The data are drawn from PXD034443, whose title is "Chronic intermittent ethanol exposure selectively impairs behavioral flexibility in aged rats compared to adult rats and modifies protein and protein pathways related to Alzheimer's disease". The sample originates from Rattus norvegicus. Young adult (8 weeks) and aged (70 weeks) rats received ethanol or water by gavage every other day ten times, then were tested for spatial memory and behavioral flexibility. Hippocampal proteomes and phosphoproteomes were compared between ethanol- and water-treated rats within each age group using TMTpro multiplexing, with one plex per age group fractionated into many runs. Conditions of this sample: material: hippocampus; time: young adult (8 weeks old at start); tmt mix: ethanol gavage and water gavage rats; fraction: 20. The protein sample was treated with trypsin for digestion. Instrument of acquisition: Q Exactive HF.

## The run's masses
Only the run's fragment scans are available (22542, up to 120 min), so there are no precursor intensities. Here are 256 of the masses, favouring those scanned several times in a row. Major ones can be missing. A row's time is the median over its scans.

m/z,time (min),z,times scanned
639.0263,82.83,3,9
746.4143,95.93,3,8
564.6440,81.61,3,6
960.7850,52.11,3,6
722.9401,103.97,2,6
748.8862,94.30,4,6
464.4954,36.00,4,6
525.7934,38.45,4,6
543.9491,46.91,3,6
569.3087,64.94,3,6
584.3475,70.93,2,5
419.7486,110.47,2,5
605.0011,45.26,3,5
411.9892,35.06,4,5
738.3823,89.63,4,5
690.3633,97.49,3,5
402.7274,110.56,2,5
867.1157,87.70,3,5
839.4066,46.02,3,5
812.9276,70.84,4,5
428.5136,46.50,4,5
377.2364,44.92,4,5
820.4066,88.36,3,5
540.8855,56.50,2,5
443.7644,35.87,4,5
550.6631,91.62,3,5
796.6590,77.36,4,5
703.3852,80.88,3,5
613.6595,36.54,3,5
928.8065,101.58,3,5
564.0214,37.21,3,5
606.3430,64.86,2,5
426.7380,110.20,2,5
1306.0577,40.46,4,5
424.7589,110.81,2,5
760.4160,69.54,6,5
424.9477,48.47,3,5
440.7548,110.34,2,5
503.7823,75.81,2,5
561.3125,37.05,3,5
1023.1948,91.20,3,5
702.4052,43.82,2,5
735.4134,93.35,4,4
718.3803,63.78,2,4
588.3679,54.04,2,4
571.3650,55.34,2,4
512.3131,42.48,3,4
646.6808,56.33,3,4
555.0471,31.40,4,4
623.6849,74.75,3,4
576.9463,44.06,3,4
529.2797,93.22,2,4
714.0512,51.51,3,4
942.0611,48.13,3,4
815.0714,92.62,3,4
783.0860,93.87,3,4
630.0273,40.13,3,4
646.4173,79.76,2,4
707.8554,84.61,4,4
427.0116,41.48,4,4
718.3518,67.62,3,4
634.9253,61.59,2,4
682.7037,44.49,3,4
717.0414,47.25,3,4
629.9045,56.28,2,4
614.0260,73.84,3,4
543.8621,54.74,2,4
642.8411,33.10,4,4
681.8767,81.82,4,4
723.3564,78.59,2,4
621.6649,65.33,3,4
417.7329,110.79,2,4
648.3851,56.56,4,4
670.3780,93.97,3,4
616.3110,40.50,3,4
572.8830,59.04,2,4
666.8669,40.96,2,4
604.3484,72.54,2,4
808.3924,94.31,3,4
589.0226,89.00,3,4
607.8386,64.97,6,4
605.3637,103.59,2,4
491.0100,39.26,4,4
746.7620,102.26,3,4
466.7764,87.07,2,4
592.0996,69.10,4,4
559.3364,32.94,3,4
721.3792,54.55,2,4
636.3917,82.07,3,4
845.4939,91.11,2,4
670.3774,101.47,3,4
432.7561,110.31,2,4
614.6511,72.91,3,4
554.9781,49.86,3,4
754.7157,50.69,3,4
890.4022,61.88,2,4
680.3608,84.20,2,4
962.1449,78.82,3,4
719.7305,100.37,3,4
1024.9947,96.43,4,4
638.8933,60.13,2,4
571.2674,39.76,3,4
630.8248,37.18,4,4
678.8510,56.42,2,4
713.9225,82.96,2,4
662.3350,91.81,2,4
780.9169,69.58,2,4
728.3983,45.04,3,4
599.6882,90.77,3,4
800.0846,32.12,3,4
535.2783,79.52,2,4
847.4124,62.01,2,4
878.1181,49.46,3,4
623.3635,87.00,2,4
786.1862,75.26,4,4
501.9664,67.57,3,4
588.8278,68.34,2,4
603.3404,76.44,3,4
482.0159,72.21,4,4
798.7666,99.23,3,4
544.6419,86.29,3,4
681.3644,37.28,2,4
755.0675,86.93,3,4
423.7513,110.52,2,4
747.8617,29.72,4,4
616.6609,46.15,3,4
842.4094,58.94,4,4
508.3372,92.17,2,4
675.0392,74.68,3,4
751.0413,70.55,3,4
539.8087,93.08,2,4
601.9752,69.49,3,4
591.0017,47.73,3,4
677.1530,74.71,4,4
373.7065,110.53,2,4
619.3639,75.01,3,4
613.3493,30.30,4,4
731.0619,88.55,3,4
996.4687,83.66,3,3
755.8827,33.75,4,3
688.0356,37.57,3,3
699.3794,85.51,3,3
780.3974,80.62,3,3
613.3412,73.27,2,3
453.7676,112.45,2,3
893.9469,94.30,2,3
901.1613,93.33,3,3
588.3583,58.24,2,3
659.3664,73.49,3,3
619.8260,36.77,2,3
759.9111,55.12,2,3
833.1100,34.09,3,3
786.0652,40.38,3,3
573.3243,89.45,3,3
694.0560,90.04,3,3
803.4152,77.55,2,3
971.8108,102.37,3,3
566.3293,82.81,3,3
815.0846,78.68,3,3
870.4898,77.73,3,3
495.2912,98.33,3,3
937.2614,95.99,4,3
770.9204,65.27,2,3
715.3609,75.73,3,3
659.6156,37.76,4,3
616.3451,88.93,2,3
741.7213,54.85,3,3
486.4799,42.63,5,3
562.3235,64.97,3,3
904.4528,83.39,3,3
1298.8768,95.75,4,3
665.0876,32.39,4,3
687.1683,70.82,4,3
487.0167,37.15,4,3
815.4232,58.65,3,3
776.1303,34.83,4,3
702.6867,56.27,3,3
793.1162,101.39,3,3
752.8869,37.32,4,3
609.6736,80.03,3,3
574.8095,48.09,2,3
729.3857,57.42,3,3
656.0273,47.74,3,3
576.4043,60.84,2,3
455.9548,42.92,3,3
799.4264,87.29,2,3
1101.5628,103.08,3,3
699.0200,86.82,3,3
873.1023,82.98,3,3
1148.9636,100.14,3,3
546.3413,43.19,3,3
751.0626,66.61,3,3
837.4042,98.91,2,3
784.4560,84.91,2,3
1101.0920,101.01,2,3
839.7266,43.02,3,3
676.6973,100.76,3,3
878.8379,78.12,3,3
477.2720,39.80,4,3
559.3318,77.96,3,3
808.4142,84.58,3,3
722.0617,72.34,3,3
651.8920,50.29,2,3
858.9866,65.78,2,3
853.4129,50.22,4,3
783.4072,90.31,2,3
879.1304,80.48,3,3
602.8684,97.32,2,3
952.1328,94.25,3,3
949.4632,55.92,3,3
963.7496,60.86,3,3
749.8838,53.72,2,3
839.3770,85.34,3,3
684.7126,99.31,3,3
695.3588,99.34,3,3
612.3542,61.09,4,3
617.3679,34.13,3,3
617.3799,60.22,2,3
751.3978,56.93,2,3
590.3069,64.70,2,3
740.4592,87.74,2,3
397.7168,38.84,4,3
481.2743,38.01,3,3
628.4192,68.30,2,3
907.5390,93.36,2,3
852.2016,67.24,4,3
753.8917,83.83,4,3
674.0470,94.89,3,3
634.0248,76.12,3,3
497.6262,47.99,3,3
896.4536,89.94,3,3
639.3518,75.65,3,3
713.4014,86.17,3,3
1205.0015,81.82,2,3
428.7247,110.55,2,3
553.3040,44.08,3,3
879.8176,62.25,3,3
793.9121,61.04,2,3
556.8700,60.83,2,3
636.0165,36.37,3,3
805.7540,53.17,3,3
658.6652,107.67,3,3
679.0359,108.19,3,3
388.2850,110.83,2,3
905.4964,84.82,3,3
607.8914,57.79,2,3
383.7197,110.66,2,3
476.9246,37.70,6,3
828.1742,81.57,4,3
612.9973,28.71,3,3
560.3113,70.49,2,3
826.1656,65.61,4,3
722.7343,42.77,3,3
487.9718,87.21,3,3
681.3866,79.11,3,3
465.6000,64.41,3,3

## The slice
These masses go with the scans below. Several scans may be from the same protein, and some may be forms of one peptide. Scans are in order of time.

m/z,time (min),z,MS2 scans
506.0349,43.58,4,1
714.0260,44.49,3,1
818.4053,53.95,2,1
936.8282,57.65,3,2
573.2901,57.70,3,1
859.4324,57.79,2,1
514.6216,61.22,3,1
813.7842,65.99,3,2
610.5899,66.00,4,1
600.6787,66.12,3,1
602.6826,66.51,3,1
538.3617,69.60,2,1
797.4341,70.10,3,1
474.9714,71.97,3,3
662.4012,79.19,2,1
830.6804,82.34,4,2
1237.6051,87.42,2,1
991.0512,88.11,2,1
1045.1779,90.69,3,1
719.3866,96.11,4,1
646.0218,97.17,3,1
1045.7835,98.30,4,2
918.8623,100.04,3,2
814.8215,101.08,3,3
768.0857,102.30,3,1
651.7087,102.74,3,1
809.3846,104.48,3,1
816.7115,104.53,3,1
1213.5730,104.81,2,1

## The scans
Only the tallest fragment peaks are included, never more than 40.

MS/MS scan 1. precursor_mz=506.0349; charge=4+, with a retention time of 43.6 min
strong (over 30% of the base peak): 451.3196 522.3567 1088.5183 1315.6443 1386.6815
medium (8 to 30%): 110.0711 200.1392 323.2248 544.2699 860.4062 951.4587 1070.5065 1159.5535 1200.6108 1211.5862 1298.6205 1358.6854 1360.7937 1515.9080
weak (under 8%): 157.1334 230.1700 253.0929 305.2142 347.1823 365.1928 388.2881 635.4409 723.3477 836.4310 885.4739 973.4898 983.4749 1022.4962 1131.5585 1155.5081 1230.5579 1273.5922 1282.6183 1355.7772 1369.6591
Assignments: y2 at 522.3567 | b9 at 1315.6443 | y1 at 451.3196 | b10 at 1386.6815 | imm(H) at 110.0711 | b7^2+ at 544.2699 | b9-NH3 at 1298.6205 | b8 at 1200.6108 | b7-NH3 at 1070.5065 | a10 at 1358.6854 | b10-NH3 at 1369.6591 | tag ion at 305.2142 | int(HD) at 253.0929 | y3 at 635.4409 | b5 at 885.4739
Leading candidate: (tmtpro)-NIHDTSDLDAIAK(tmtpro)
Match probability: 99%
Also possible: none in contention
Source protein: Family with sequence similarity 120 member A (Fam120a, D4AB03)

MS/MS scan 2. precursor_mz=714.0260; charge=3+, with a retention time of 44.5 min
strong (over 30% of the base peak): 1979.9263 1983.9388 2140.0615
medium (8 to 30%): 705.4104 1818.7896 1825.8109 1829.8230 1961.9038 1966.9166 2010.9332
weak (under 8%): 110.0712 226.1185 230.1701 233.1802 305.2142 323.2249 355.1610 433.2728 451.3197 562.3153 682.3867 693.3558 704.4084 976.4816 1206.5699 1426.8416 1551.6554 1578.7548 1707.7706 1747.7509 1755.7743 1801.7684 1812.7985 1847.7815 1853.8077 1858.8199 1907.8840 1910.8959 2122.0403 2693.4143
Assignments: parent at 2140.0615 | y1 at 451.3197 | tag ion at 305.2142 | b2 at 562.3153 | b1 at 433.2728 | b3 at 693.3558 | y3 at 682.3867 | y11 at 1578.7548 | y8 at 1206.5699
Leading candidate: (tmtpro)-QEMLQTEGSQC(cam)AK(tmtpro) + a sodium ion in place of a proton (+21.982 Da) (site open)
Match probability: 40%
Also possible: none in contention
Source protein: V-type proton ATPase subunit H (Atp6v1h, A0A8I5ZWI2), if the peptide is right

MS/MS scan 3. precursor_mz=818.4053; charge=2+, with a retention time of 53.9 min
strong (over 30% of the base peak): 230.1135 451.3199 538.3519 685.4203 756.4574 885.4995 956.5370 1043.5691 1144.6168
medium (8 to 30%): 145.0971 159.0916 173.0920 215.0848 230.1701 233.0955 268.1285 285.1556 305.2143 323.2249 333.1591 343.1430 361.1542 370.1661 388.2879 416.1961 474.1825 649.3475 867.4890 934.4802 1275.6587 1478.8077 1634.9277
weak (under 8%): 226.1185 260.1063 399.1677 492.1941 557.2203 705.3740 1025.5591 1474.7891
Assignments: y2 at 538.3519 | y3 at 685.4203 | y4 at 756.4574 | b3 at 230.1135 | y5 at 885.4995 | y7 at 1043.5691 | y1 at 451.3199 | y8 at 1144.6168 | y6 at 956.5370 | b4 at 361.1542 | y9 at 1275.6587 | b2 at 173.0920 | a4 at 333.1591 | tag ion at 305.2143 | y5-H2O at 867.4890 | b4-H2O at 343.1430 | b5-H2O at 474.1825 | a2 at 145.0971 | int(MT) at 233.0955 | int(MT-H2O) at 215.0848 | y7-H2O at 1025.5591 | b5 at 492.1941 | int(AGM) at 260.1063
Leading candidate: TAGMMTSAEAFSK(tmtpro)
Match probability: 99%
Also possible: none in contention
Source protein: Syntaxin binding protein 5L (Stxbp5l, D3ZU84)

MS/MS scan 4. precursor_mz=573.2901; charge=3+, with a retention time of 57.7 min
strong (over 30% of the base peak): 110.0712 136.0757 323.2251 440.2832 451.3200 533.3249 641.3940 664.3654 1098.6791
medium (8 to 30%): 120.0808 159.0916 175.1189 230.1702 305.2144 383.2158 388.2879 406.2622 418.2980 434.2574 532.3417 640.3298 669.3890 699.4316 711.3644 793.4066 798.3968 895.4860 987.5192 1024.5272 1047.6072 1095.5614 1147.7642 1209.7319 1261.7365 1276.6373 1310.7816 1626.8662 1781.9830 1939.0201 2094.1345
Assignments: b2 at 533.3249 | b3 at 664.3654 | imm(Y) at 136.0757 | b4 at 793.4066 | b1 at 434.2574 | tag ion at 305.2144 | y1 at 175.1189 | a1 at 406.2622
Leading candidate: (tmtpro)-EVMEQSAGIMYR
Match probability: 90%
Also possible: none in contention
Source protein: Ly6/PLAUR domain-containing protein 1 (Lypd1, Q66H42)

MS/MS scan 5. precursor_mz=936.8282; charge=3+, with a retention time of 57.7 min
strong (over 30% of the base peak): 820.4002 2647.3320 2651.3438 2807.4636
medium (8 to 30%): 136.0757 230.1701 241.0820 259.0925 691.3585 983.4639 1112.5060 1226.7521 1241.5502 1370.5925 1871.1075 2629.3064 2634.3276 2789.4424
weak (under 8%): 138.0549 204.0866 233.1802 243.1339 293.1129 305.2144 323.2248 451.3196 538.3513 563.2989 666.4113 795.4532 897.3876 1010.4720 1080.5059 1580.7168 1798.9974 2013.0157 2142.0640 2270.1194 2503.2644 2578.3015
Assignments: b6 at 1010.4720 | y1 at 451.3196 | tag ion at 305.2144 | y4 at 795.4532 | b5 at 897.3876 | y2 at 538.3513 | y10 at 1798.9974 | y3 at 666.4113
Leading candidate: (tmtpro)-NC(cam)TC(cam)GLAEELEK(tmtpro)EQSK(tmtpro)
Match probability: 90%
Also possible: none in contention
Source protein: Anamorsin (Ciapin1, Q5XID1)

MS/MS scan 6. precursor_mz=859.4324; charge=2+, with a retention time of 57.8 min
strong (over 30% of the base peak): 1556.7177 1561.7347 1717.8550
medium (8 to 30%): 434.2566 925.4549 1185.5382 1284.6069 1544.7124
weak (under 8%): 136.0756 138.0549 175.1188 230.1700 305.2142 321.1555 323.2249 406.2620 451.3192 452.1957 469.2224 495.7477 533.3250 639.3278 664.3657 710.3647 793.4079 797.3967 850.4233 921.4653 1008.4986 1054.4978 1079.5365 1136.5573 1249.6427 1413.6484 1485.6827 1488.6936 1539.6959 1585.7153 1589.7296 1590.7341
Same neutral mass as scan 4, at another charge and at about the same time. Shared peaks include that scan's b1, b2, b3, b4 and y1.
Assignments: parent at 1717.8550 | y11 at 1284.6069 | y8 at 925.4549 | b1 at 434.2566 | y10 at 1185.5382 | b8 at 1136.5573 | y1 at 175.1188 | b4 at 793.4079 | y9 at 1054.4978 | b3 at 664.3657 | b2 at 533.3250 | y7 at 797.3967 | b5 at 921.4653 | b9 at 1249.6427 | tag ion at 305.2142 | y5 at 639.3278 | y2-NH3 at 321.1555 | y6 at 710.3647 | a1 at 406.2620 | b6 at 1008.4986 | parent-H2O^2+ at 850.4233 | imm(Y) at 136.0756 | y3-NH3 at 452.1957 | y3 at 469.2224 | b7 at 1079.5365
Leading candidate: (tmtpro)-EVMEQSAGIMYR
Match probability: 99%
Also possible: none in contention
Source protein: Ly6/PLAUR domain-containing protein 1 (Lypd1, Q66H42)

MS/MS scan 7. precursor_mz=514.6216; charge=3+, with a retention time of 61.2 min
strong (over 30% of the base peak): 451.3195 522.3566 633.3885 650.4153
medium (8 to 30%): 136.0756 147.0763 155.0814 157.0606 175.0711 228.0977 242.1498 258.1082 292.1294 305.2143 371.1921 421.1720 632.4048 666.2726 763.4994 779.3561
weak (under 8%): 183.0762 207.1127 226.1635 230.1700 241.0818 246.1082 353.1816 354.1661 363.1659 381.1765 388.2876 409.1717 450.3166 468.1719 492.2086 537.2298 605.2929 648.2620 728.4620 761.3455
Assignments: y2 at 522.3566 | y1 at 451.3195 | y3-NH3 at 633.3885 | y3 at 650.4153 | imm(Y) at 136.0756 | y3-H2O at 632.4048 | b6 at 666.2726 | b3-H2O at 228.0977 | int(YQ) at 292.1294 | int(QE) at 258.1082 | a2 at 147.0763 | b2-H2O at 157.0606 | int(YQE) at 421.1720 | tag ion at 305.2143 | y4 at 763.4994 | int(QEL) at 371.1921 | b2 at 175.0711 | b7 at 779.3561 | int(LQ) at 242.1498 | b6-H2O at 648.2620 | b3 at 246.1082 | int(AYQ) at 363.1659 | a4 at 381.1765 | int(AYQE) at 492.2086 | b4 at 409.1717 | b5 at 537.2298 | y1^2+ at 226.1635 | b7-H2O at 761.3455 | int(QEL-H2O) at 353.1816
Leading candidate: SSAYQELLQAK(tmtpro)
Match probability: 99%
Also possible: none in contention
Source protein: Regulator of G-protein signaling 7 (Rgs7, P49803)

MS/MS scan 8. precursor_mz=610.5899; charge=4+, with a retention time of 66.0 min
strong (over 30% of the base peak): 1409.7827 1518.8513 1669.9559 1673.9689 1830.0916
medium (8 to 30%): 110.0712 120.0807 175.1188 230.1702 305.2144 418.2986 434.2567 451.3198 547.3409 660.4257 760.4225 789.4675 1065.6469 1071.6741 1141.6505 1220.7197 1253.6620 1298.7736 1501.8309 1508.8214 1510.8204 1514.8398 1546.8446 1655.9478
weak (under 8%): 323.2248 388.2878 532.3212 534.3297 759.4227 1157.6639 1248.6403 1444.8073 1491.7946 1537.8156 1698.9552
Assignments: b2 at 547.3409 | y1 at 175.1188 | b3 at 660.4257 | b1 at 434.2567 | tag ion at 305.2144 | imm(F) at 120.0807 | b4 at 789.4675
Leading candidate: (tmtpro)-ELLEQNPGK(tmtpro)FEELER
Match probability: 90%
Also possible: none in contention
Source protein: TBC1 domain family, member 10b (Predicted) (Tbc1d10b, A6I9M3)

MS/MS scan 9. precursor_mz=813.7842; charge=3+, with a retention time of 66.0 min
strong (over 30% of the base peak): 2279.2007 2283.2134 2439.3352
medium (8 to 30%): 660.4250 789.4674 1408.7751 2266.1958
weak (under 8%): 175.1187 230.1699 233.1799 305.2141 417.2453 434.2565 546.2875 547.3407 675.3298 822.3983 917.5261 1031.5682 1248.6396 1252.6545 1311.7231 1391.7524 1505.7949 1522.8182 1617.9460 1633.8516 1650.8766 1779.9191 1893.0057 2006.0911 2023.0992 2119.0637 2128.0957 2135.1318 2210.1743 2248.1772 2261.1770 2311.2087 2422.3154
The same neutral mass as scan 8, at another charge and at about the same time. The peaks in common include scan 8's b1, b2, b3, b4 and y1.
Assignments: parent at 2439.3352 | y9 at 1408.7751 | b4 at 789.4674 | b3 at 660.4250 | b6 at 1031.5682 | y1 at 175.1187 | b2 at 547.3407 | b1 at 434.2565 | y14 at 2006.0911 | y10 at 1522.8182 | y11 at 1650.8766 | b5 at 917.5261 | y6 at 822.3983 | y12 at 1779.9191 | y4 at 546.2875 | y13 at 1893.0057 | y3 at 417.2453 | y11-NH3 at 1633.8516 | y9-NH3 at 1391.7524 | tag ion at 305.2141 | b12 at 2023.0992 | b9 at 1617.9460 | y8 at 1311.7231 | y5 at 675.3298 | y10-NH3 at 1505.7949
Leading candidate: (tmtpro)-ELLEQNPGK(tmtpro)FEELER
Match probability: 99%
Also possible: none in contention
Source protein: TBC1 domain family, member 10b (Predicted) (Tbc1d10b, A6I9M3)

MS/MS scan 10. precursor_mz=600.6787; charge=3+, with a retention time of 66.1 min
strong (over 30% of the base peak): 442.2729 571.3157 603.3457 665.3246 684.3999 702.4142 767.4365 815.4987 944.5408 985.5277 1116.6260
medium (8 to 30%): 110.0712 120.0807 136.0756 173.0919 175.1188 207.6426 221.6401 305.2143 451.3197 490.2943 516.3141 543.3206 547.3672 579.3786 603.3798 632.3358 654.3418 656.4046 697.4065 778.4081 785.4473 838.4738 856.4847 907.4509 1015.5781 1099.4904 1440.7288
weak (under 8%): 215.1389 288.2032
Assignments: b2 at 571.3157 | y6 at 702.4142 | b4-H2O at 767.4365 | y5 at 603.3457 | b6 at 985.5277 | b1 at 442.2729 | y7 at 815.4987 | b3 at 684.3999 | y8 at 944.5408 | y10 at 1116.6260 | y9 at 1015.5781 | b4 at 785.4473 | a3 at 656.4046 | b5 at 856.4847 | y1 at 175.1188 | b5-H2O at 838.4738 | b1^2+ at 221.6401 | a2 at 543.3206 | tag ion at 305.2143 | imm(H) at 110.0712 | int(TA) at 173.0919 | y4 at 516.3141 | int(IT) at 215.1389
Leading candidate: (tmtpro)-HEITAEIVSLEVR
Match probability: 99%
Also possible: none in contention
Source protein: Syntaxin binding protein 5L (Stxbp5l, D3ZU84)

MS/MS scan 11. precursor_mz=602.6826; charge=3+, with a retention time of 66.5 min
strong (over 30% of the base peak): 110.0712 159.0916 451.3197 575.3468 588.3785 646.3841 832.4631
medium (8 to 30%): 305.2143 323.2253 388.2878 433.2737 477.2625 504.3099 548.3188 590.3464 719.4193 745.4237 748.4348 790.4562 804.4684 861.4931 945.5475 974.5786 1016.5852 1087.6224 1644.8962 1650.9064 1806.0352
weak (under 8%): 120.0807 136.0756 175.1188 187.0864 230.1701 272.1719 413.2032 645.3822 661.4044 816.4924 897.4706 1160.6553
Assignments: b4 at 646.3841 | b5 at 832.4631 | y2 at 588.3785 | imm(W) at 159.0916 | y1 at 451.3197 | imm(H) at 110.0712 | b3 at 575.3468 | y5 at 861.4931 | y3 at 719.4193 | b6 at 945.5475 | y4 at 790.4562 | b7 at 1016.5852 | a5 at 804.4684 | b8 at 1087.6224 | b2 at 504.3099 | tag ion at 305.2143 | y6 at 974.5786 | parent at 1806.0352 | b1 at 433.2737 | y7 at 1160.6553
Leading candidate: (tmtpro)-QAAAWLAAMHK(tmtpro)
Match probability: 99%
Also possible: none in contention
Source protein: Zinc finger FYVE domain-containing protein 21 (Zfyve21, D3ZVP7)

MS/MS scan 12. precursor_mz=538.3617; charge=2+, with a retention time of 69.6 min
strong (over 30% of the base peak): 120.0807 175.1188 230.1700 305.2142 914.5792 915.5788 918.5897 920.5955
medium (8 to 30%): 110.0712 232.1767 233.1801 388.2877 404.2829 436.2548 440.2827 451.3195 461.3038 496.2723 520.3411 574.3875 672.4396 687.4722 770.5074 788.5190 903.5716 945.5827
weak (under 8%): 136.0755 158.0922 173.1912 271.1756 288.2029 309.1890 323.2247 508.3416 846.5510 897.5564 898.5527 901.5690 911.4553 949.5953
Assignments: y1 at 175.1188 | tag ion at 305.2142 | b3 at 574.3875 | b4 at 687.4722 | b5 at 788.5190 | b2 at 461.3038 | y6 at 672.4396 | b1 at 404.2829 | b5-H2O at 770.5074 | y2 at 288.2029 | y2-NH3 at 271.1756 | y1-NH3 at 158.0922
Leading candidate: (tmtpro)-VGILTLR
Match probability: 99%
Also possible: none in contention
Source protein: THO complex subunit 5 homolog (Thoc5, Q68FX7)

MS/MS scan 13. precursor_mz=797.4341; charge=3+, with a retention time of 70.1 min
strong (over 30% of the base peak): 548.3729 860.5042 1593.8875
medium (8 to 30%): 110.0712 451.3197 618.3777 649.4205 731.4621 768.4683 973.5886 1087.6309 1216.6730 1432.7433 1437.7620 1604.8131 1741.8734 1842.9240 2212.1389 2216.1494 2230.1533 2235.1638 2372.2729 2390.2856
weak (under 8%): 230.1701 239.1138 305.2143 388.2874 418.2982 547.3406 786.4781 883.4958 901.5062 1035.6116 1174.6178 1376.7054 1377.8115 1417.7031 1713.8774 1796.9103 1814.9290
Assignments: y2 at 548.3729 | b5 at 860.5042 | parent at 2390.2856 | imm(H) at 110.0712 | b4 at 731.4621 | b6 at 973.5886 | y1 at 451.3197 | b8 at 1216.6730 | y3 at 649.4205 | b3 at 618.3777 | b11 at 1604.8131 | b12 at 1741.8734 | b13 at 1842.9240 | y4-H2O at 768.4683 | b7 at 1087.6309 | a12 at 1713.8774 | b1 at 418.2982 | y5 at 901.5062 | y4 at 786.4781 | a13 at 1814.9290 | b9 at 1376.7054 | b2 at 547.3406 | tag ion at 305.2143 | y7 at 1174.6178 | int(HT) at 239.1138 | y9 at 1417.7031 | y5-H2O at 883.4958
Leading candidate: (tmtpro)-LEALELNEC(cam)IDHTPK(tmtpro)
Match probability: 99%
Also possible: none in contention
Source protein: Glutathione S-transferase omega-1 (Gsto1, Q9Z339)

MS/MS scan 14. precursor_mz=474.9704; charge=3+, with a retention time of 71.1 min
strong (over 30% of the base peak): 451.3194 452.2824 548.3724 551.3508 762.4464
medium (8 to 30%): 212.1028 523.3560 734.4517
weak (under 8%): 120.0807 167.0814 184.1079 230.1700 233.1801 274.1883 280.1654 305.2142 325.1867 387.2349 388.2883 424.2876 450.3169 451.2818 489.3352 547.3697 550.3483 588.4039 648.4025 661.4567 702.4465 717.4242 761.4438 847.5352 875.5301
Assignments: y2 at 548.3724 | b2 at 551.3508 | b4 at 762.4464 | b1 at 452.2824 | y1 at 451.3194 | int(PN) at 212.1028 | a4 at 734.4517 | a2 at 523.3560 | a1 at 424.2876 | tag ion at 305.2142 | b5 at 875.5301 | int(PN-CO) at 184.1079 | a5 at 847.5352 | y3 at 661.4567 | b3 at 648.4025 | int(PNL) at 325.1867 | imm(F) at 120.0807
Leading candidate: (tmtpro)-FVPNLPK(tmtpro)
Match probability: 99%
Also possible: none in contention
Source protein: Dipeptidyl peptidase 3 (Dpp3, O55096)

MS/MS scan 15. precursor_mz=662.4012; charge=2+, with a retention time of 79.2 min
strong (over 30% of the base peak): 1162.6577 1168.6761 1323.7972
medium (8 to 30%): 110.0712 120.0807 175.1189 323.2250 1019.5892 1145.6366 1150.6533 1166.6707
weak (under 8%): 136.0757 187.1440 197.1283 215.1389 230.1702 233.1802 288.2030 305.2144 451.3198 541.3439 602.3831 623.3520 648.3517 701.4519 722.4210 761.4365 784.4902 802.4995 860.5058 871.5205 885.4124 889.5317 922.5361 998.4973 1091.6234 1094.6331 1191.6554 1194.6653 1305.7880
Assignments: parent at 1323.7972 | y1 at 175.1189 | imm(F) at 120.0807 | b3 at 602.3831 | tag ion at 305.2144 | y2 at 288.2030 | b4 at 701.4519 | b6-H2O at 871.5205 | b6 at 889.5317 | y8 at 922.5361 | b5 at 802.4995 | y6 at 722.4210 | y5 at 623.3520 | b5-H2O at 784.4902
Leading candidate: (tmtpro)-PSLVTSFIR
Match probability: 90%
Also possible: none in contention
Source protein: Glutathione S-transferase omega-1 (Gsto1, Q9Z339)

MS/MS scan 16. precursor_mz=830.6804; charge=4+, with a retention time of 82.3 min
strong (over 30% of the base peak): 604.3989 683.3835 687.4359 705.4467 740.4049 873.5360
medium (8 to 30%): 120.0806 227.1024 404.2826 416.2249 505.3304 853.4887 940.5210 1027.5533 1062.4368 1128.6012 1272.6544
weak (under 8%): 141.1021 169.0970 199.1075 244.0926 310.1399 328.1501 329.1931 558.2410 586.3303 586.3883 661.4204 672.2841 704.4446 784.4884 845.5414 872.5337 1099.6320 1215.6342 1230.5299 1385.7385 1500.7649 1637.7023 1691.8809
Assignments: y8 at 740.4049 | b4 at 705.4467 | b6 at 873.5360 | y7 at 683.3835 | b3 at 604.3989 | b4-H2O at 687.4359 | y11 at 1027.5533 | y9 at 853.4887 | y10 at 940.5210 | y14 at 1272.6544 | b2 at 505.3304 | b1 at 404.2826 | y4 at 416.2249 | y12 at 1128.6012 | int(PE) at 227.1024 | imm(F) at 120.0806 | b13 at 1691.8809 | a6 at 845.5414 | int(PET) at 328.1501 | y13 at 1215.6342 | int(PETTEN) at 672.2841 | b3-H2O at 586.3883 | y3 at 329.1931 | b8 at 1099.6320 | int(PET-H2O) at 310.1399 | int(PA-CO) at 141.1021 | y6 at 586.3303 | b5-H2O at 784.4884 | int(TP) at 199.1075 | int(PA) at 169.0970 | y16 at 1500.7649 | y15 at 1385.7385 | int(PETTE) at 558.2410 | int(EN) at 244.0926
Leading candidate: (tmtpro)-VTVTPAPETTENFQDLGSTSSLGPGISGPR
Match probability: 99%
Also possible: none in contention
Source protein: TBC1 domain family, member 10b (Predicted) (Tbc1d10b, A6I9M3)

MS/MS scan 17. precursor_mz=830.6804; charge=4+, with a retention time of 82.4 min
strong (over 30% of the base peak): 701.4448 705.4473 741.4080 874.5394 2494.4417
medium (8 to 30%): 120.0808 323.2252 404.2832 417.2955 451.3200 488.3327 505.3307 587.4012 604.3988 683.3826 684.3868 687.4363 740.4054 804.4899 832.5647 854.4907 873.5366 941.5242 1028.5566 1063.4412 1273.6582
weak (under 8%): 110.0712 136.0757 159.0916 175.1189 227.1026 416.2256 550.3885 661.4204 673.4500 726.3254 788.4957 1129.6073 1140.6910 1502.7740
Same precursor as scan 16 and at about the same time. Recurring here: scan 16's b1, b2, b3, b4, b6, y4, y7 and y8.
Assignments: b4 at 705.4473 | b3 at 604.3988 | y8 at 740.4054 | b6 at 873.5366 | b2 at 505.3307 | b4-H2O at 687.4363 | imm(F) at 120.0808 | b1 at 404.2832 | y7 at 683.3826 | y4 at 416.2256 | y1 at 175.1189
Leading candidate: (tmtpro)-VTVTPAPETTENFQDLGSTSSLGPGISGPR
Match probability: 90%
Also possible: none in contention
Source protein: TBC1 domain family, member 10b (Predicted) (Tbc1d10b, A6I9M3)

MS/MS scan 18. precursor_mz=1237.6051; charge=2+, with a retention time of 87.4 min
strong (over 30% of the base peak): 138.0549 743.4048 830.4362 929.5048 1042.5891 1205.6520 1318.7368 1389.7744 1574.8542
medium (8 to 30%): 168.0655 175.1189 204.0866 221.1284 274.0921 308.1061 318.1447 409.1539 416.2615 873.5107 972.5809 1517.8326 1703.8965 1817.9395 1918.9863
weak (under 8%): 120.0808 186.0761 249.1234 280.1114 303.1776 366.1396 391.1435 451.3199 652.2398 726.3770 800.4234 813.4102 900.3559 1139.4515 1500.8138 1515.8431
Assignments: y7 at 830.4362 | y10 at 1205.6520 | y9 at 1042.5891 | y6 at 743.4048 | y14 at 1574.8542 | y12 at 1389.7744 | y11 at 1318.7368 | y8 at 929.5048 | b3 at 409.1539 | y16 at 1817.9395 | y15 at 1703.8965 | y1 at 175.1189 | int(FC(cam)) at 308.1061 | a2 at 221.1284 | y13 at 1517.8326 | y17 at 1918.9863 | y3 at 416.2615 | b2 at 249.1234 | b3-H2O at 391.1435 | b7 at 900.3559 | int(FC(cam)-CO) at 280.1114 | y2 at 303.1776 | y7-NH3 at 813.4102 | imm(F) at 120.0808 | y6-NH3 at 726.3770 | b10-NH3 at 1139.4515 | y13-NH3 at 1500.8138
Leading candidate: TFC(cam)FTNEGQALYLVSPTEIQR
Match probability: 99%
Also possible: none in contention
Source protein: Syntaxin binding protein 5L (Stxbp5l, D3ZU84)

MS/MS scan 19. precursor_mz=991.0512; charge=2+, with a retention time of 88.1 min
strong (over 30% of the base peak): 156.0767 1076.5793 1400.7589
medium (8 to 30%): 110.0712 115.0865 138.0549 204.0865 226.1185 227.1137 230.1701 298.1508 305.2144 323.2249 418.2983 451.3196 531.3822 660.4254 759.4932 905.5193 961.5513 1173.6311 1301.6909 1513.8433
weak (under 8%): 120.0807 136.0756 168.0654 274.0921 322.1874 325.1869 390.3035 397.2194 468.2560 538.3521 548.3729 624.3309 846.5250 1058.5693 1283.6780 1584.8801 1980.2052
Assignments: b7 at 1076.5793 | y1 at 156.0767 | b10 at 1400.7589 | b9 at 1301.6909 | b4 at 759.4932 | b3 at 660.4254 | int(PQ) at 226.1185 | imm(H) at 110.0712 | b1 at 418.2983 | y2 at 227.1137 | b6 at 961.5513 | y3 at 298.1508 | b11 at 1513.8433 | y9 at 905.5193 | b8 at 1173.6311 | b2 at 531.3822 | tag ion at 305.2144 | b5 at 846.5250 | y4 at 397.2194 | int(PQV) at 325.1869 | y5 at 468.2560 | b7-H2O at 1058.5693 | b12 at 1584.8801 | a1 at 390.3035 | b9-H2O at 1283.6780
Leading candidate: (tmtpro)-LLEVSDDPQVLAVAAH
Match probability: 99%
Also possible: none in contention
Source protein: V-type proton ATPase subunit H (Atp6v1h, A0A8I5ZWI2)

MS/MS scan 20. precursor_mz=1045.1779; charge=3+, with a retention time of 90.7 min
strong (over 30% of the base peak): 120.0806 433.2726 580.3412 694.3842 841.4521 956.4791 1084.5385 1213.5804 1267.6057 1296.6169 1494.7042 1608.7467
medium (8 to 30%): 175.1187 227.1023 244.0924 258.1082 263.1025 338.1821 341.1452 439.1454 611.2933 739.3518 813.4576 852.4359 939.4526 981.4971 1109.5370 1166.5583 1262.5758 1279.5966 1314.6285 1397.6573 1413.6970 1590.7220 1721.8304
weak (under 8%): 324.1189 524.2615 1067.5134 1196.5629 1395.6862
Assignments: b6 at 956.4791 | b4 at 694.3842 | b5 at 841.4521 | b8 at 1213.5804 | b3 at 580.3412 | imm(F) at 120.0806 | b9-H2O at 1296.6169 | y10 at 1267.6057 | b2 at 433.2726 | b7 at 1084.5385 | y9 at 1166.5583 | y5 at 739.3518 | b9 at 1314.6285 | y4 at 611.2933 | int(NPE) at 341.1452 | y6 at 852.4359 | b6-NH3 at 939.4526 | a5 at 813.4576 | b10 at 1413.6970 | y1 at 175.1187 | y2 at 338.1821 | int(DQ) at 244.0924 | int(PE) at 227.1023 | int(FD) at 263.1025 | y8 at 1109.5370 | int(QE) at 258.1082 | y13-NH3 at 1590.7220 | b10-H2O at 1395.6862 | b7-NH3 at 1067.5134 | y3 at 524.2615 | b8-NH3 at 1196.5629
Leading candidate: (tmtpro)-GAFNFDQETVINPETGEQIQSWYR
Match probability: 99%
Also possible: none in contention
Source protein: Dipeptidyl peptidase 3 (Dpp3, O55096)

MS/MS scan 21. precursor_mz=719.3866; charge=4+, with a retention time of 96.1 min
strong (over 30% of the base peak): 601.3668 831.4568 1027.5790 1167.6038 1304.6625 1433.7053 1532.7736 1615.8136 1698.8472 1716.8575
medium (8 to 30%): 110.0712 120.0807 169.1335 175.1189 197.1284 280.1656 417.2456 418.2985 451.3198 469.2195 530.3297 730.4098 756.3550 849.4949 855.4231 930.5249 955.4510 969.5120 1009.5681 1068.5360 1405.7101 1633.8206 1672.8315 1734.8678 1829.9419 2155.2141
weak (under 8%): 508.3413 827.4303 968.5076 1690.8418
Assignments: b9 at 1433.7053 | y7 at 831.4568 | b10 at 1532.7736 | b12-H2O at 1716.8575 | y9 at 1027.5790 | b7 at 1167.6038 | b11-H2O at 1615.8136 | b8 at 1304.6625 | y5 at 601.3668 | int(PV-CO) at 169.1335 | b6 at 1068.5360 | y6 at 730.4098 | imm(F) at 120.0807 | b13-H2O at 1829.9419 | y8 at 930.5249 | b11 at 1633.8206 | imm(H) at 110.0712 | b5 at 955.4510 | y4 at 530.3297 | b12 at 1734.8678 | y1 at 175.1189 | int(PV) at 197.1284 | y3 at 417.2456 | a9 at 1405.7101 | y9-H2O at 1009.5681
Leading candidate: (tmtpro)-MQEDFLVHEVTTLPVTEALIER
Match probability: 99%
Also possible: none in contention
Source protein: TBC1 domain family, member 10b (Predicted) (Tbc1d10b, A6I9M3)

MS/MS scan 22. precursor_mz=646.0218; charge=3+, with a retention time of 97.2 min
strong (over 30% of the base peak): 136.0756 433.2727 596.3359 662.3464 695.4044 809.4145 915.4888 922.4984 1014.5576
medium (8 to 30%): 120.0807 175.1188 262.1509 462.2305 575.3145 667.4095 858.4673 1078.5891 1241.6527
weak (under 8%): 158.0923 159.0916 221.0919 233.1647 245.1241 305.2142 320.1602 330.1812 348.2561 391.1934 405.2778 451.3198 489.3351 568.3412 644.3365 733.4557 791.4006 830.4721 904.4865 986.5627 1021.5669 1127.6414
Assignments: b5 at 915.4888 | b3 at 695.4044 | y7 at 809.4145 | b2 at 596.3359 | imm(Y) at 136.0756 | y6 at 662.3464 | y8 at 922.4984 | b6 at 1014.5576 | b1 at 433.2727 | b4 at 858.4673 | y2 at 262.1509 | y10 at 1078.5891 | imm(F) at 120.0807 | y4 at 462.2305 | y5 at 575.3145 | y11 at 1241.6527 | a3 at 667.4095 | y1 at 175.1188 | a2 at 568.3412 | a6 at 986.5627 | y3 at 391.1934 | int(YG) at 221.0919 | y7-H2O at 791.4006 | y9 at 1021.5669 | b7 at 1127.6414 | y2-NH3 at 245.1241 | int(VYG) at 320.1602 | y1-NH3 at 158.0923 | y8-H2O at 904.4865 | y6-H2O at 644.3365 | a1 at 405.2778 | a4 at 830.4721 | tag ion at 305.2142
Leading candidate: (tmtpro)-QYVYGVLFSLAESR
Match probability: 99%
Also possible: none in contention
Source protein: Family with sequence similarity 120 member A (Fam120a, D4AB03)

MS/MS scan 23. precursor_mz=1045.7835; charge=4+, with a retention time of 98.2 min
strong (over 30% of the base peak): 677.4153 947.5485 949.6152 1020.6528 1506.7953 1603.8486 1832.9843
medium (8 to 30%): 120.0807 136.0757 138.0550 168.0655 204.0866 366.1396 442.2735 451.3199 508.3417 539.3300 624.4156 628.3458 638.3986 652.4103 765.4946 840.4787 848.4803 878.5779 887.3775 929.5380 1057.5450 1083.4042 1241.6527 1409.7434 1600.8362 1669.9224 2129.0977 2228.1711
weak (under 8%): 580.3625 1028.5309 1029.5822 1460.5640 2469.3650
Assignments: y3 at 677.4153 | b13 at 1409.7434 | y1 at 451.3199 | y4 at 840.4787 | b6 at 628.3458 | imm(Y) at 136.0757 | b21-H2O at 2228.1711 | b20-H2O at 2129.0977 | imm(F) at 120.0807 | y2 at 580.3625
Leading candidate: NPFGLVPVLENTQGHLITESVITC(cam)EYLDEAYPEK(tmtpro)
Match probability: 60%
Also possible: none in contention
Source protein: Glutathione S-transferase omega-1 (Gsto1, Q9Z339), if the peptide is right

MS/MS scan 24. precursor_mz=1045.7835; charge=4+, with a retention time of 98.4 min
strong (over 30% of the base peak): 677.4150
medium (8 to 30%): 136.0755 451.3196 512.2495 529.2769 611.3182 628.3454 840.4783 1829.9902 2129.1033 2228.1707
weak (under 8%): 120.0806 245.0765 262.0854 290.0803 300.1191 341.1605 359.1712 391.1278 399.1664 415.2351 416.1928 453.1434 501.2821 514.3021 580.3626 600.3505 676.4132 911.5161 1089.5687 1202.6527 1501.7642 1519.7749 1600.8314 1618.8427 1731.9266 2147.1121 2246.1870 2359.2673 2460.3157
Assignments: y3 at 677.4150 | b6 at 628.3454 | y4 at 840.4783 | b5 at 529.2769 | imm(Y) at 136.0755 | y1 at 451.3196 | b21-H2O at 2228.1707 | b20-H2O at 2129.1033 | b5-NH3 at 512.2495 | b6-NH3 at 611.3182 | b17 at 1829.9902 | y2 at 580.3626 | b20 at 2147.1121 | a6 at 600.3505 | b4 at 416.1928 | int(TC(cam)E) at 391.1278 | y5 at 911.5161 | a5 at 501.2821 | b4-NH3 at 399.1664 | b3 at 359.1712 | int(C(cam)E) at 290.0803 | int(TC(cam)) at 262.0854 | int(PFGL) at 415.2351 | b22 at 2359.2673 | int(PFGLV) at 514.3021 | imm(F) at 120.0806 | int(C(cam)EY) at 453.1434 | b23 at 2460.3157 | b3-H2O at 341.1605 | b21 at 2246.1870 | int(DE) at 245.0765
Leading candidate: NPFGLVPVLENTQGHLITESVITC(cam)EYLDEAYPEK(tmtpro)
Match probability: 90%
Also possible: none in contention
Source protein: Glutathione S-transferase omega-1 (Gsto1, Q9Z339)

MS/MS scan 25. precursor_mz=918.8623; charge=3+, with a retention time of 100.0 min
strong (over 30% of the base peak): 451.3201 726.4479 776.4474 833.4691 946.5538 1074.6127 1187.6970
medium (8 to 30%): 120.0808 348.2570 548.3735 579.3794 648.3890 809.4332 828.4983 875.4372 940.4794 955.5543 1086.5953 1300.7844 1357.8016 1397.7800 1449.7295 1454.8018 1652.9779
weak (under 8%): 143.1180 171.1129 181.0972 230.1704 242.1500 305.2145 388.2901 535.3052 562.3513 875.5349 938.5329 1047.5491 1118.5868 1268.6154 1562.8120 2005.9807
Assignments: b5 at 833.4691 | b6 at 946.5538 | b7 at 1074.6127 | b8 at 1187.6970 | b4 at 776.4474 | y1 at 451.3201 | y3 at 726.4479 | b3 at 648.3890 | y2 at 579.3794 | b9 at 1300.7844 | y9 at 1397.7800 | y6 at 1086.5953 | y5 at 955.5543 | y10 at 1454.8018 | b10 at 1357.8016 | imm(F) at 120.0808 | tag ion at 305.2145 | int(LQ) at 242.1500 | b2 at 535.3052 | int(GI-CO) at 143.1180 | y2-NH3 at 562.3513 | y5-NH3 at 938.5329 | int(GI) at 171.1129
Leading candidate: (tmtpro)-ETLQGIQILGPTLMQTFQK(tmtpro)
Match probability: 99%
Also possible: none in contention
Source protein: Transmembrane protein 130 (Tmem130, A0ABK0M060)

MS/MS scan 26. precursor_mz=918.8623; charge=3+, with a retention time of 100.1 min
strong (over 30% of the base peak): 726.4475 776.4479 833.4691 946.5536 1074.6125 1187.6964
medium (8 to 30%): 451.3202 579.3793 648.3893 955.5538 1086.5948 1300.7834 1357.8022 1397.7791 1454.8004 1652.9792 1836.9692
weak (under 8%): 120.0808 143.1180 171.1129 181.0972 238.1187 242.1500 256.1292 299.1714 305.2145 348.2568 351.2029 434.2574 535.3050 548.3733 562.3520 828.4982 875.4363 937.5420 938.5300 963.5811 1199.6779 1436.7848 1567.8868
The same precursor as scan 25 and at about the same time. Shared peaks include that scan's b10, y1, y2, y3, y5, y6, y9 and y10.
Assignments: b5 at 833.4691 | b6 at 946.5536 | b7 at 1074.6125 | b8 at 1187.6964 | b4 at 776.4479 | y3 at 726.4475 | y1 at 451.3202 | b9 at 1300.7834 | y10 at 1454.8004 | y6 at 1086.5948 | y2 at 579.3793 | y5 at 955.5538 | b3 at 648.3893 | y9 at 1397.7791 | b10 at 1357.8022 | y5-NH3 at 938.5300 | b2 at 535.3050 | y2-NH3 at 562.3520 | int(GI-CO) at 143.1180 | int(LQG) at 299.1714 | imm(F) at 120.0808 | int(GI) at 171.1129 | int(LQ) at 242.1500 | int(GPT-H2O) at 238.1187 | b1 at 434.2574 | y7 at 1199.6779 | y11 at 1567.8868 | int(GPT) at 256.1292 | y10-H2O at 1436.7848 | tag ion at 305.2145 | y5-H2O at 937.5420
Leading candidate: (tmtpro)-ETLQGIQILGPTLMQTFQK(tmtpro)
Match probability: 99%
Also possible: none in contention
Source protein: Transmembrane protein 130 (Tmem130, A0ABK0M060)

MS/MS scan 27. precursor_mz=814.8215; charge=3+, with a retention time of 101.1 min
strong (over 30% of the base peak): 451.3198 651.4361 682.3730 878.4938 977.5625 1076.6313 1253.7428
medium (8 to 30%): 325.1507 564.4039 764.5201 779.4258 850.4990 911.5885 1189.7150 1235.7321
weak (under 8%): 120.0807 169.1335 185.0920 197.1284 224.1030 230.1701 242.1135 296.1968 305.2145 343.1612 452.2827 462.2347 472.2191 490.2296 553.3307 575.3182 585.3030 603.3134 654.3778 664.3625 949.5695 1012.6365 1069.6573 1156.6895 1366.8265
Assignments: b5 at 878.4938 | b6 at 977.5625 | b3 at 682.3730 | y9 at 1253.7428 | b7 at 1076.6313 | y3 at 651.4361 | y1 at 451.3198 | b4 at 779.4258 | b8 at 1189.7150 | y4 at 764.5201 | y2 at 564.4039 | y9-H2O at 1235.7321 | a5 at 850.4990 | y5 at 911.5885 | a6 at 949.5695 | b1 at 452.2827 | y7 at 1069.6573 | int(PSGT) at 343.1612 | int(PSGTFL) at 603.3134 | y8 at 1156.6895 | y10 at 1366.8265 | b2 at 553.3307 | b3-H2O at 664.3625 | int(PV-CO) at 169.1335 | y6 at 1012.6365 | int(PSGTF) at 490.2296 | int(PV) at 197.1284 | int(PVV) at 296.1968 | imm(F) at 120.0807 | int(PSG-H2O) at 224.1030 | int(PSG) at 242.1135 | int(PS) at 185.0920 | a3 at 654.3778 | tag ion at 305.2145
Leading candidate: (tmtpro)-FTEPVVVLPSGTFLSLK(tmtpro)
Match probability: 99%
Also possible: none in contention
Source protein: Syntaxin binding protein 5L (Stxbp5l, D3ZU84)

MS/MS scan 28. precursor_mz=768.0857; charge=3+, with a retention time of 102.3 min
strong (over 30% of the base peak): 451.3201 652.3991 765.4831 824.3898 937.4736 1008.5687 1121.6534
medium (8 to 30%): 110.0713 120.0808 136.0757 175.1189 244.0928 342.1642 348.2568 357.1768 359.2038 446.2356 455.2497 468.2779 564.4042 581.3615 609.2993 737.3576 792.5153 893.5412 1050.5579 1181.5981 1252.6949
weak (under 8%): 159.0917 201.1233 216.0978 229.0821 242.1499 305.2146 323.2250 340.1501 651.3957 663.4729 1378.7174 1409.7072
Assignments: b6 at 1008.5687 | b3 at 652.3991 | y7 at 824.3898 | b4 at 765.4831 | y8 at 937.4736 | b7 at 1121.6534 | y9 at 1050.5579 | int(QD) at 244.0928 | b2 at 581.3615 | y10 at 1181.5981 | y6 at 737.3576 | y5 at 609.2993 | int(LQD) at 357.1768 | y4 at 446.2356 | y3 at 359.2038 | b8 at 1252.6949 | b5 at 893.5412 | b1 at 468.2779 | imm(Y) at 136.0757 | y1 at 175.1189 | tag ion at 305.2146 | int(LS) at 201.1233 | y12 at 1409.7072 | int(LQ) at 242.1499 | int(SQ) at 216.0978
Leading candidate: (tmtpro)-YLALQDLMLLSQYSPSR
Match probability: 99%
Also possible: none in contention
Source protein: Nucleoporin NDC1 (Ndc1, Q6AXN4)

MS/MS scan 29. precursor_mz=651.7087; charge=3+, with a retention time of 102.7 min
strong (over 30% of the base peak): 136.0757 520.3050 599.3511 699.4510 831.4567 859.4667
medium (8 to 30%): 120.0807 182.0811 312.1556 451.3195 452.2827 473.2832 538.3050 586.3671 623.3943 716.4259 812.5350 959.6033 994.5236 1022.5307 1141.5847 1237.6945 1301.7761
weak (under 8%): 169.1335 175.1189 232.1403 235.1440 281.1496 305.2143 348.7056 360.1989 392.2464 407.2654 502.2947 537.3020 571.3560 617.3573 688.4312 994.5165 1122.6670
Assignments: imm(Y) at 136.0757 | b3-H2O at 599.3511 | b5 at 831.4567 | b2 at 520.3050 | y6 at 699.4510 | imm(F) at 120.0807 | y5 at 586.3671 | y7 at 812.5350 | y4 at 473.2832 | b7 at 1141.5847 | int(PVD) at 312.1556 | y10 at 1237.6945 | y8 at 959.6033 | b4 at 716.4259 | y3 at 360.1989 | b6 at 994.5165 | y9 at 1122.6670 | y1 at 175.1189 | tag ion at 305.2143 | b2-H2O at 502.2947 | b1 at 392.2464 | b3 at 617.3573 | y2 at 232.1403 | a4 at 688.4312
Leading candidate: (tmtpro)-SQPVDYFILILQGR
Match probability: 99%
Also possible: none in contention
Source protein: Metal transporter (Cnnm3, D4ACK7)

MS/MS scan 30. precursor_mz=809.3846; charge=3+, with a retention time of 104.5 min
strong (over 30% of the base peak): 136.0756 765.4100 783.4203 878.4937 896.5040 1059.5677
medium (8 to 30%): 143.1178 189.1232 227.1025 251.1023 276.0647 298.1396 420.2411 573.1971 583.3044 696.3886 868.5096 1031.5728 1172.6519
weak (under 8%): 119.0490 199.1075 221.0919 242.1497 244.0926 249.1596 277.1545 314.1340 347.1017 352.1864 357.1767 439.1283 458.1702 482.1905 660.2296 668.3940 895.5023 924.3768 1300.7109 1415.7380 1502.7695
Assignments: imm(Y) at 136.0756 | b5 at 896.5040 | b4-H2O at 765.4100 | b4 at 783.4203 | b6 at 1059.5677 | b5-H2O at 878.4937 | b3 at 696.3886 | int(PEAC(cam)D) at 573.1971 | b7 at 1172.6519 | b2 at 583.3044 | int(PE) at 227.1025 | y2 at 189.1232 | int(PEA) at 298.1396 | b1 at 420.2411 | a5 at 868.5096 | int(C(cam)D) at 276.0647 | a6 at 1031.5728 | b9 at 1415.7380 | int(AC(cam)D) at 347.1017 | b10 at 1502.7695 | b8 at 1300.7109 | int(YL-CO) at 249.1596 | int(QD) at 244.0926 | int(PE-CO) at 199.1075 | y8 at 924.3768 | int(LQD) at 357.1767 | int(YG) at 221.0919 | int(LQ) at 242.1497 | int(SPE) at 314.1340 | int(PEAC(cam)) at 458.1702 | int(C(cam)DY) at 439.1283 | int(YL) at 277.1545 | y3 at 352.1864 | a3 at 668.3940
Leading candidate: (tmtpro)-DYLSLYLQDSPEAC(cam)DYGL
Match probability: 99%
Also possible: none in contention
Source protein: Glutathione S-transferase omega-1 (Gsto1, Q9Z339)

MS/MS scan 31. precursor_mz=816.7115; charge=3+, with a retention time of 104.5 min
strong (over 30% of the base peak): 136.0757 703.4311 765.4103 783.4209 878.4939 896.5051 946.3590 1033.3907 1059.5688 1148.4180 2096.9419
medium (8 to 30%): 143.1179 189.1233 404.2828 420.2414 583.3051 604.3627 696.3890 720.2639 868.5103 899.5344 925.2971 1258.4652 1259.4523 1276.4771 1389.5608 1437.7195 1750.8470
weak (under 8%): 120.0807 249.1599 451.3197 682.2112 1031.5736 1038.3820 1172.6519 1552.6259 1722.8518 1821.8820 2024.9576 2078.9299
Compared with scan 30, this peptide measures about 21.98 Da heavier. The peaks in common include scan 30's b1, b2, b3, b4, b5, b6, b7 and y2. Shifted by that mass: that scan's y8 to 946.3590.
Assignments: imm(Y) at 136.0757 | b4-H2O at 765.4103 | b5 at 896.5051 | b4 at 783.4209 | b15 at 2096.9419 | y9 at 1033.3907 | y10 at 1148.4180 | b6 at 1059.5688 | y8 at 946.3590 | b5-H2O at 878.4939 | y11 at 1276.4771 | b3 at 696.3890 | b2 at 583.3051 | y12 at 1389.5608 | y11-NH3 at 1259.4523 | b1 at 420.2414 | y2 at 189.1233 | y6 at 720.2639 | a5 at 868.5103 | y11-H2O at 1258.4652 | y13 at 1552.6259 | a6 at 1031.5736 | b7 at 1172.6519 | b15-H2O at 2078.9299
Leading candidate: (tmtpro)-DYLSLYLQDSPEAC(cam)DYGL plus a sodium ion in place of a proton (+21.982 Da), site not determined
Match probability: 90%
Also possible: none in contention
Source protein: Glutathione S-transferase omega-1 (Gsto1, Q9Z339)

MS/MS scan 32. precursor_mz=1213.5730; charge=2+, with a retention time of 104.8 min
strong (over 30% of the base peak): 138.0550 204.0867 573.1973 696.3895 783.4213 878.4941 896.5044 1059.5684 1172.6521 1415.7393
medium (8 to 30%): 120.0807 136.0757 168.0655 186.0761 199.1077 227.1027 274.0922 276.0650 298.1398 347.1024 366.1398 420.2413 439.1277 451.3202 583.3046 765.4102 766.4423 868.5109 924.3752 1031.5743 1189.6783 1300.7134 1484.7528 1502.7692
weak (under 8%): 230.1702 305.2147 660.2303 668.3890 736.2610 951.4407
Same neutral mass as scan 30, at another charge and at about the same time. Recurring here: scan 30's b4, b5, b6, b7, b8, b9, b10 and y8.
Assignments: b6 at 1059.5684 | b5 at 896.5044 | b4 at 783.4213 | b7 at 1172.6521 | b5-H2O at 878.4941 | b3 at 696.3895 | int(PEAC(cam)D) at 573.1973 | b9 at 1415.7393 | int(PE) at 227.1027 | imm(Y) at 136.0757 | b1 at 420.2413 | int(PEA) at 298.1398 | b10 at 1502.7692 | b8 at 1300.7134 | y8 at 924.3752 | a6 at 1031.5743 | b2 at 583.3046 | b4-H2O at 765.4102 | int(AC(cam)D) at 347.1024 | int(C(cam)D) at 276.0650 | a5 at 868.5109 | b10-H2O at 1484.7528 | int(PE-CO) at 199.1077 | int(C(cam)DY) at 439.1277 | tag ion at 305.2147 | a3 at 668.3890 | int(PEAC(cam)DY) at 736.2610
Leading candidate: (tmtpro)-DYLSLYLQDSPEAC(cam)DYGL
Match probability: 99%
Also possible: none in contention
Source protein: Glutathione S-transferase omega-1 (Gsto1, Q9Z339)

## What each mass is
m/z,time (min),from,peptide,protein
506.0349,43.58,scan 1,(tmtpro)-NIHDTSDLDAIAK(tmtpro),Fam120a
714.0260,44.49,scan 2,"(tmtpro)-QEMLQTEGSQC(cam)AK(tmtpro), carrying a sodium ion in place of a proton (+21.982 Da) at an undetermined site (only a guess)","Atp6v1h, if the peptide is right"
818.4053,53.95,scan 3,TAGMMTSAEAFSK(tmtpro),Stxbp5l
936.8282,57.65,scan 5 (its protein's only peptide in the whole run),(tmtpro)-NC(cam)TC(cam)GLAEELEK(tmtpro)EQSK(tmtpro),Ciapin1 (rests on one peptide)
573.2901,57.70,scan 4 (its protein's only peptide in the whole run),(tmtpro)-EVMEQSAGIMYR,Lypd1 (rests on one peptide)
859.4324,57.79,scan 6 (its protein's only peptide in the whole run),(tmtpro)-EVMEQSAGIMYR,Lypd1 (rests on one peptide)
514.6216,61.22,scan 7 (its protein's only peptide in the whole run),SSAYQELLQAK(tmtpro),Rgs7 (rests on one peptide)
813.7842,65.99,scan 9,(tmtpro)-ELLEQNPGK(tmtpro)FEELER,Tbc1d10b
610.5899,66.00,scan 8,(tmtpro)-ELLEQNPGK(tmtpro)FEELER,Tbc1d10b
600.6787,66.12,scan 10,(tmtpro)-HEITAEIVSLEVR,Stxbp5l
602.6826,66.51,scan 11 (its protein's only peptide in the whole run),(tmtpro)-QAAAWLAAMHK(tmtpro),Zfyve21 (rests on one peptide)
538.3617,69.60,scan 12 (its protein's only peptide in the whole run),(tmtpro)-VGILTLR,Thoc5 (rests on one peptide)
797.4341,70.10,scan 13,(tmtpro)-LEALELNEC(cam)IDHTPK(tmtpro),Gsto1
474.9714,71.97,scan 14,(tmtpro)-FVPNLPK(tmtpro),Dpp3
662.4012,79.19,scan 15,(tmtpro)-PSLVTSFIR,Gsto1
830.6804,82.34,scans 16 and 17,(tmtpro)-VTVTPAPETTENFQDLGSTSSLGPGISGPR,Tbc1d10b
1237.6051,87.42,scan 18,TFC(cam)FTNEGQALYLVSPTEIQR,Stxbp5l
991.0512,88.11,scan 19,(tmtpro)-LLEVSDDPQVLAVAAH,Atp6v1h
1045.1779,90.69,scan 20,(tmtpro)-GAFNFDQETVINPETGEQIQSWYR,Dpp3
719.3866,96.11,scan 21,(tmtpro)-MQEDFLVHEVTTLPVTEALIER,Tbc1d10b
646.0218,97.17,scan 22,(tmtpro)-QYVYGVLFSLAESR,Fam120a
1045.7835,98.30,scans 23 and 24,NPFGLVPVLENTQGHLITESVITC(cam)EYLDEAYPEK(tmtpro),Gsto1
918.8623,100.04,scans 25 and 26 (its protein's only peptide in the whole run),(tmtpro)-ETLQGIQILGPTLMQTFQK(tmtpro),Tmem130 (rests on one peptide)
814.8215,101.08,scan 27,(tmtpro)-FTEPVVVLPSGTFLSLK(tmtpro),Stxbp5l
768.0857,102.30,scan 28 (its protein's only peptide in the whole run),(tmtpro)-YLALQDLMLLSQYSPSR,Ndc1 (rests on one peptide)
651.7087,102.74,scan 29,(tmtpro)-SQPVDYFILILQGR,Cnnm3
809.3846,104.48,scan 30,(tmtpro)-DYLSLYLQDSPEAC(cam)DYGL,Gsto1
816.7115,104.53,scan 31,(tmtpro)-DYLSLYLQDSPEAC(cam)DYGL with a sodium ion in place of a proton (+21.982 Da); the site is not settled,Gsto1
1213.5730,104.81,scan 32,(tmtpro)-DYLSLYLQDSPEAC(cam)DYGL,Gsto1

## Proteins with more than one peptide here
- Scans 1 and 22: 2 peptides of Family with sequence similarity 120 member A (Fam120a, D4AB03). These scans cover residues 292-304 and 605-618 of its 1116 residues.
- Scans 3, 10, 18 and 27: 4 peptides of Syntaxin binding protein 5L (Stxbp5l, D3ZU84). These scans cover residues 545-557, 876-892, 1029-1049 and 1156-1168 of its 1185 residues.
- Scans 8, 9, 16, 17 and 21: 3 peptides of TBC1 domain family, member 10b (Predicted) (Tbc1d10b, A6I9M3). These scans cover residues 214-243, 361-375 and 574-595 of its 795 residues.
- Scans 13, 15, 24, 30, 31 and 32: 4 peptides of Glutathione S-transferase omega-1 (Gsto1, Q9Z339). These scans cover residues 67-100, 124-132, 184-198 and 224-241 of its 241 residues. Scan 23 may belong here too.
- Scans 14 and 20: 2 peptides of Dipeptidyl peptidase 3 (Dpp3, O55096). These scans cover residues 114-120 and 467-490 of its 738 residues.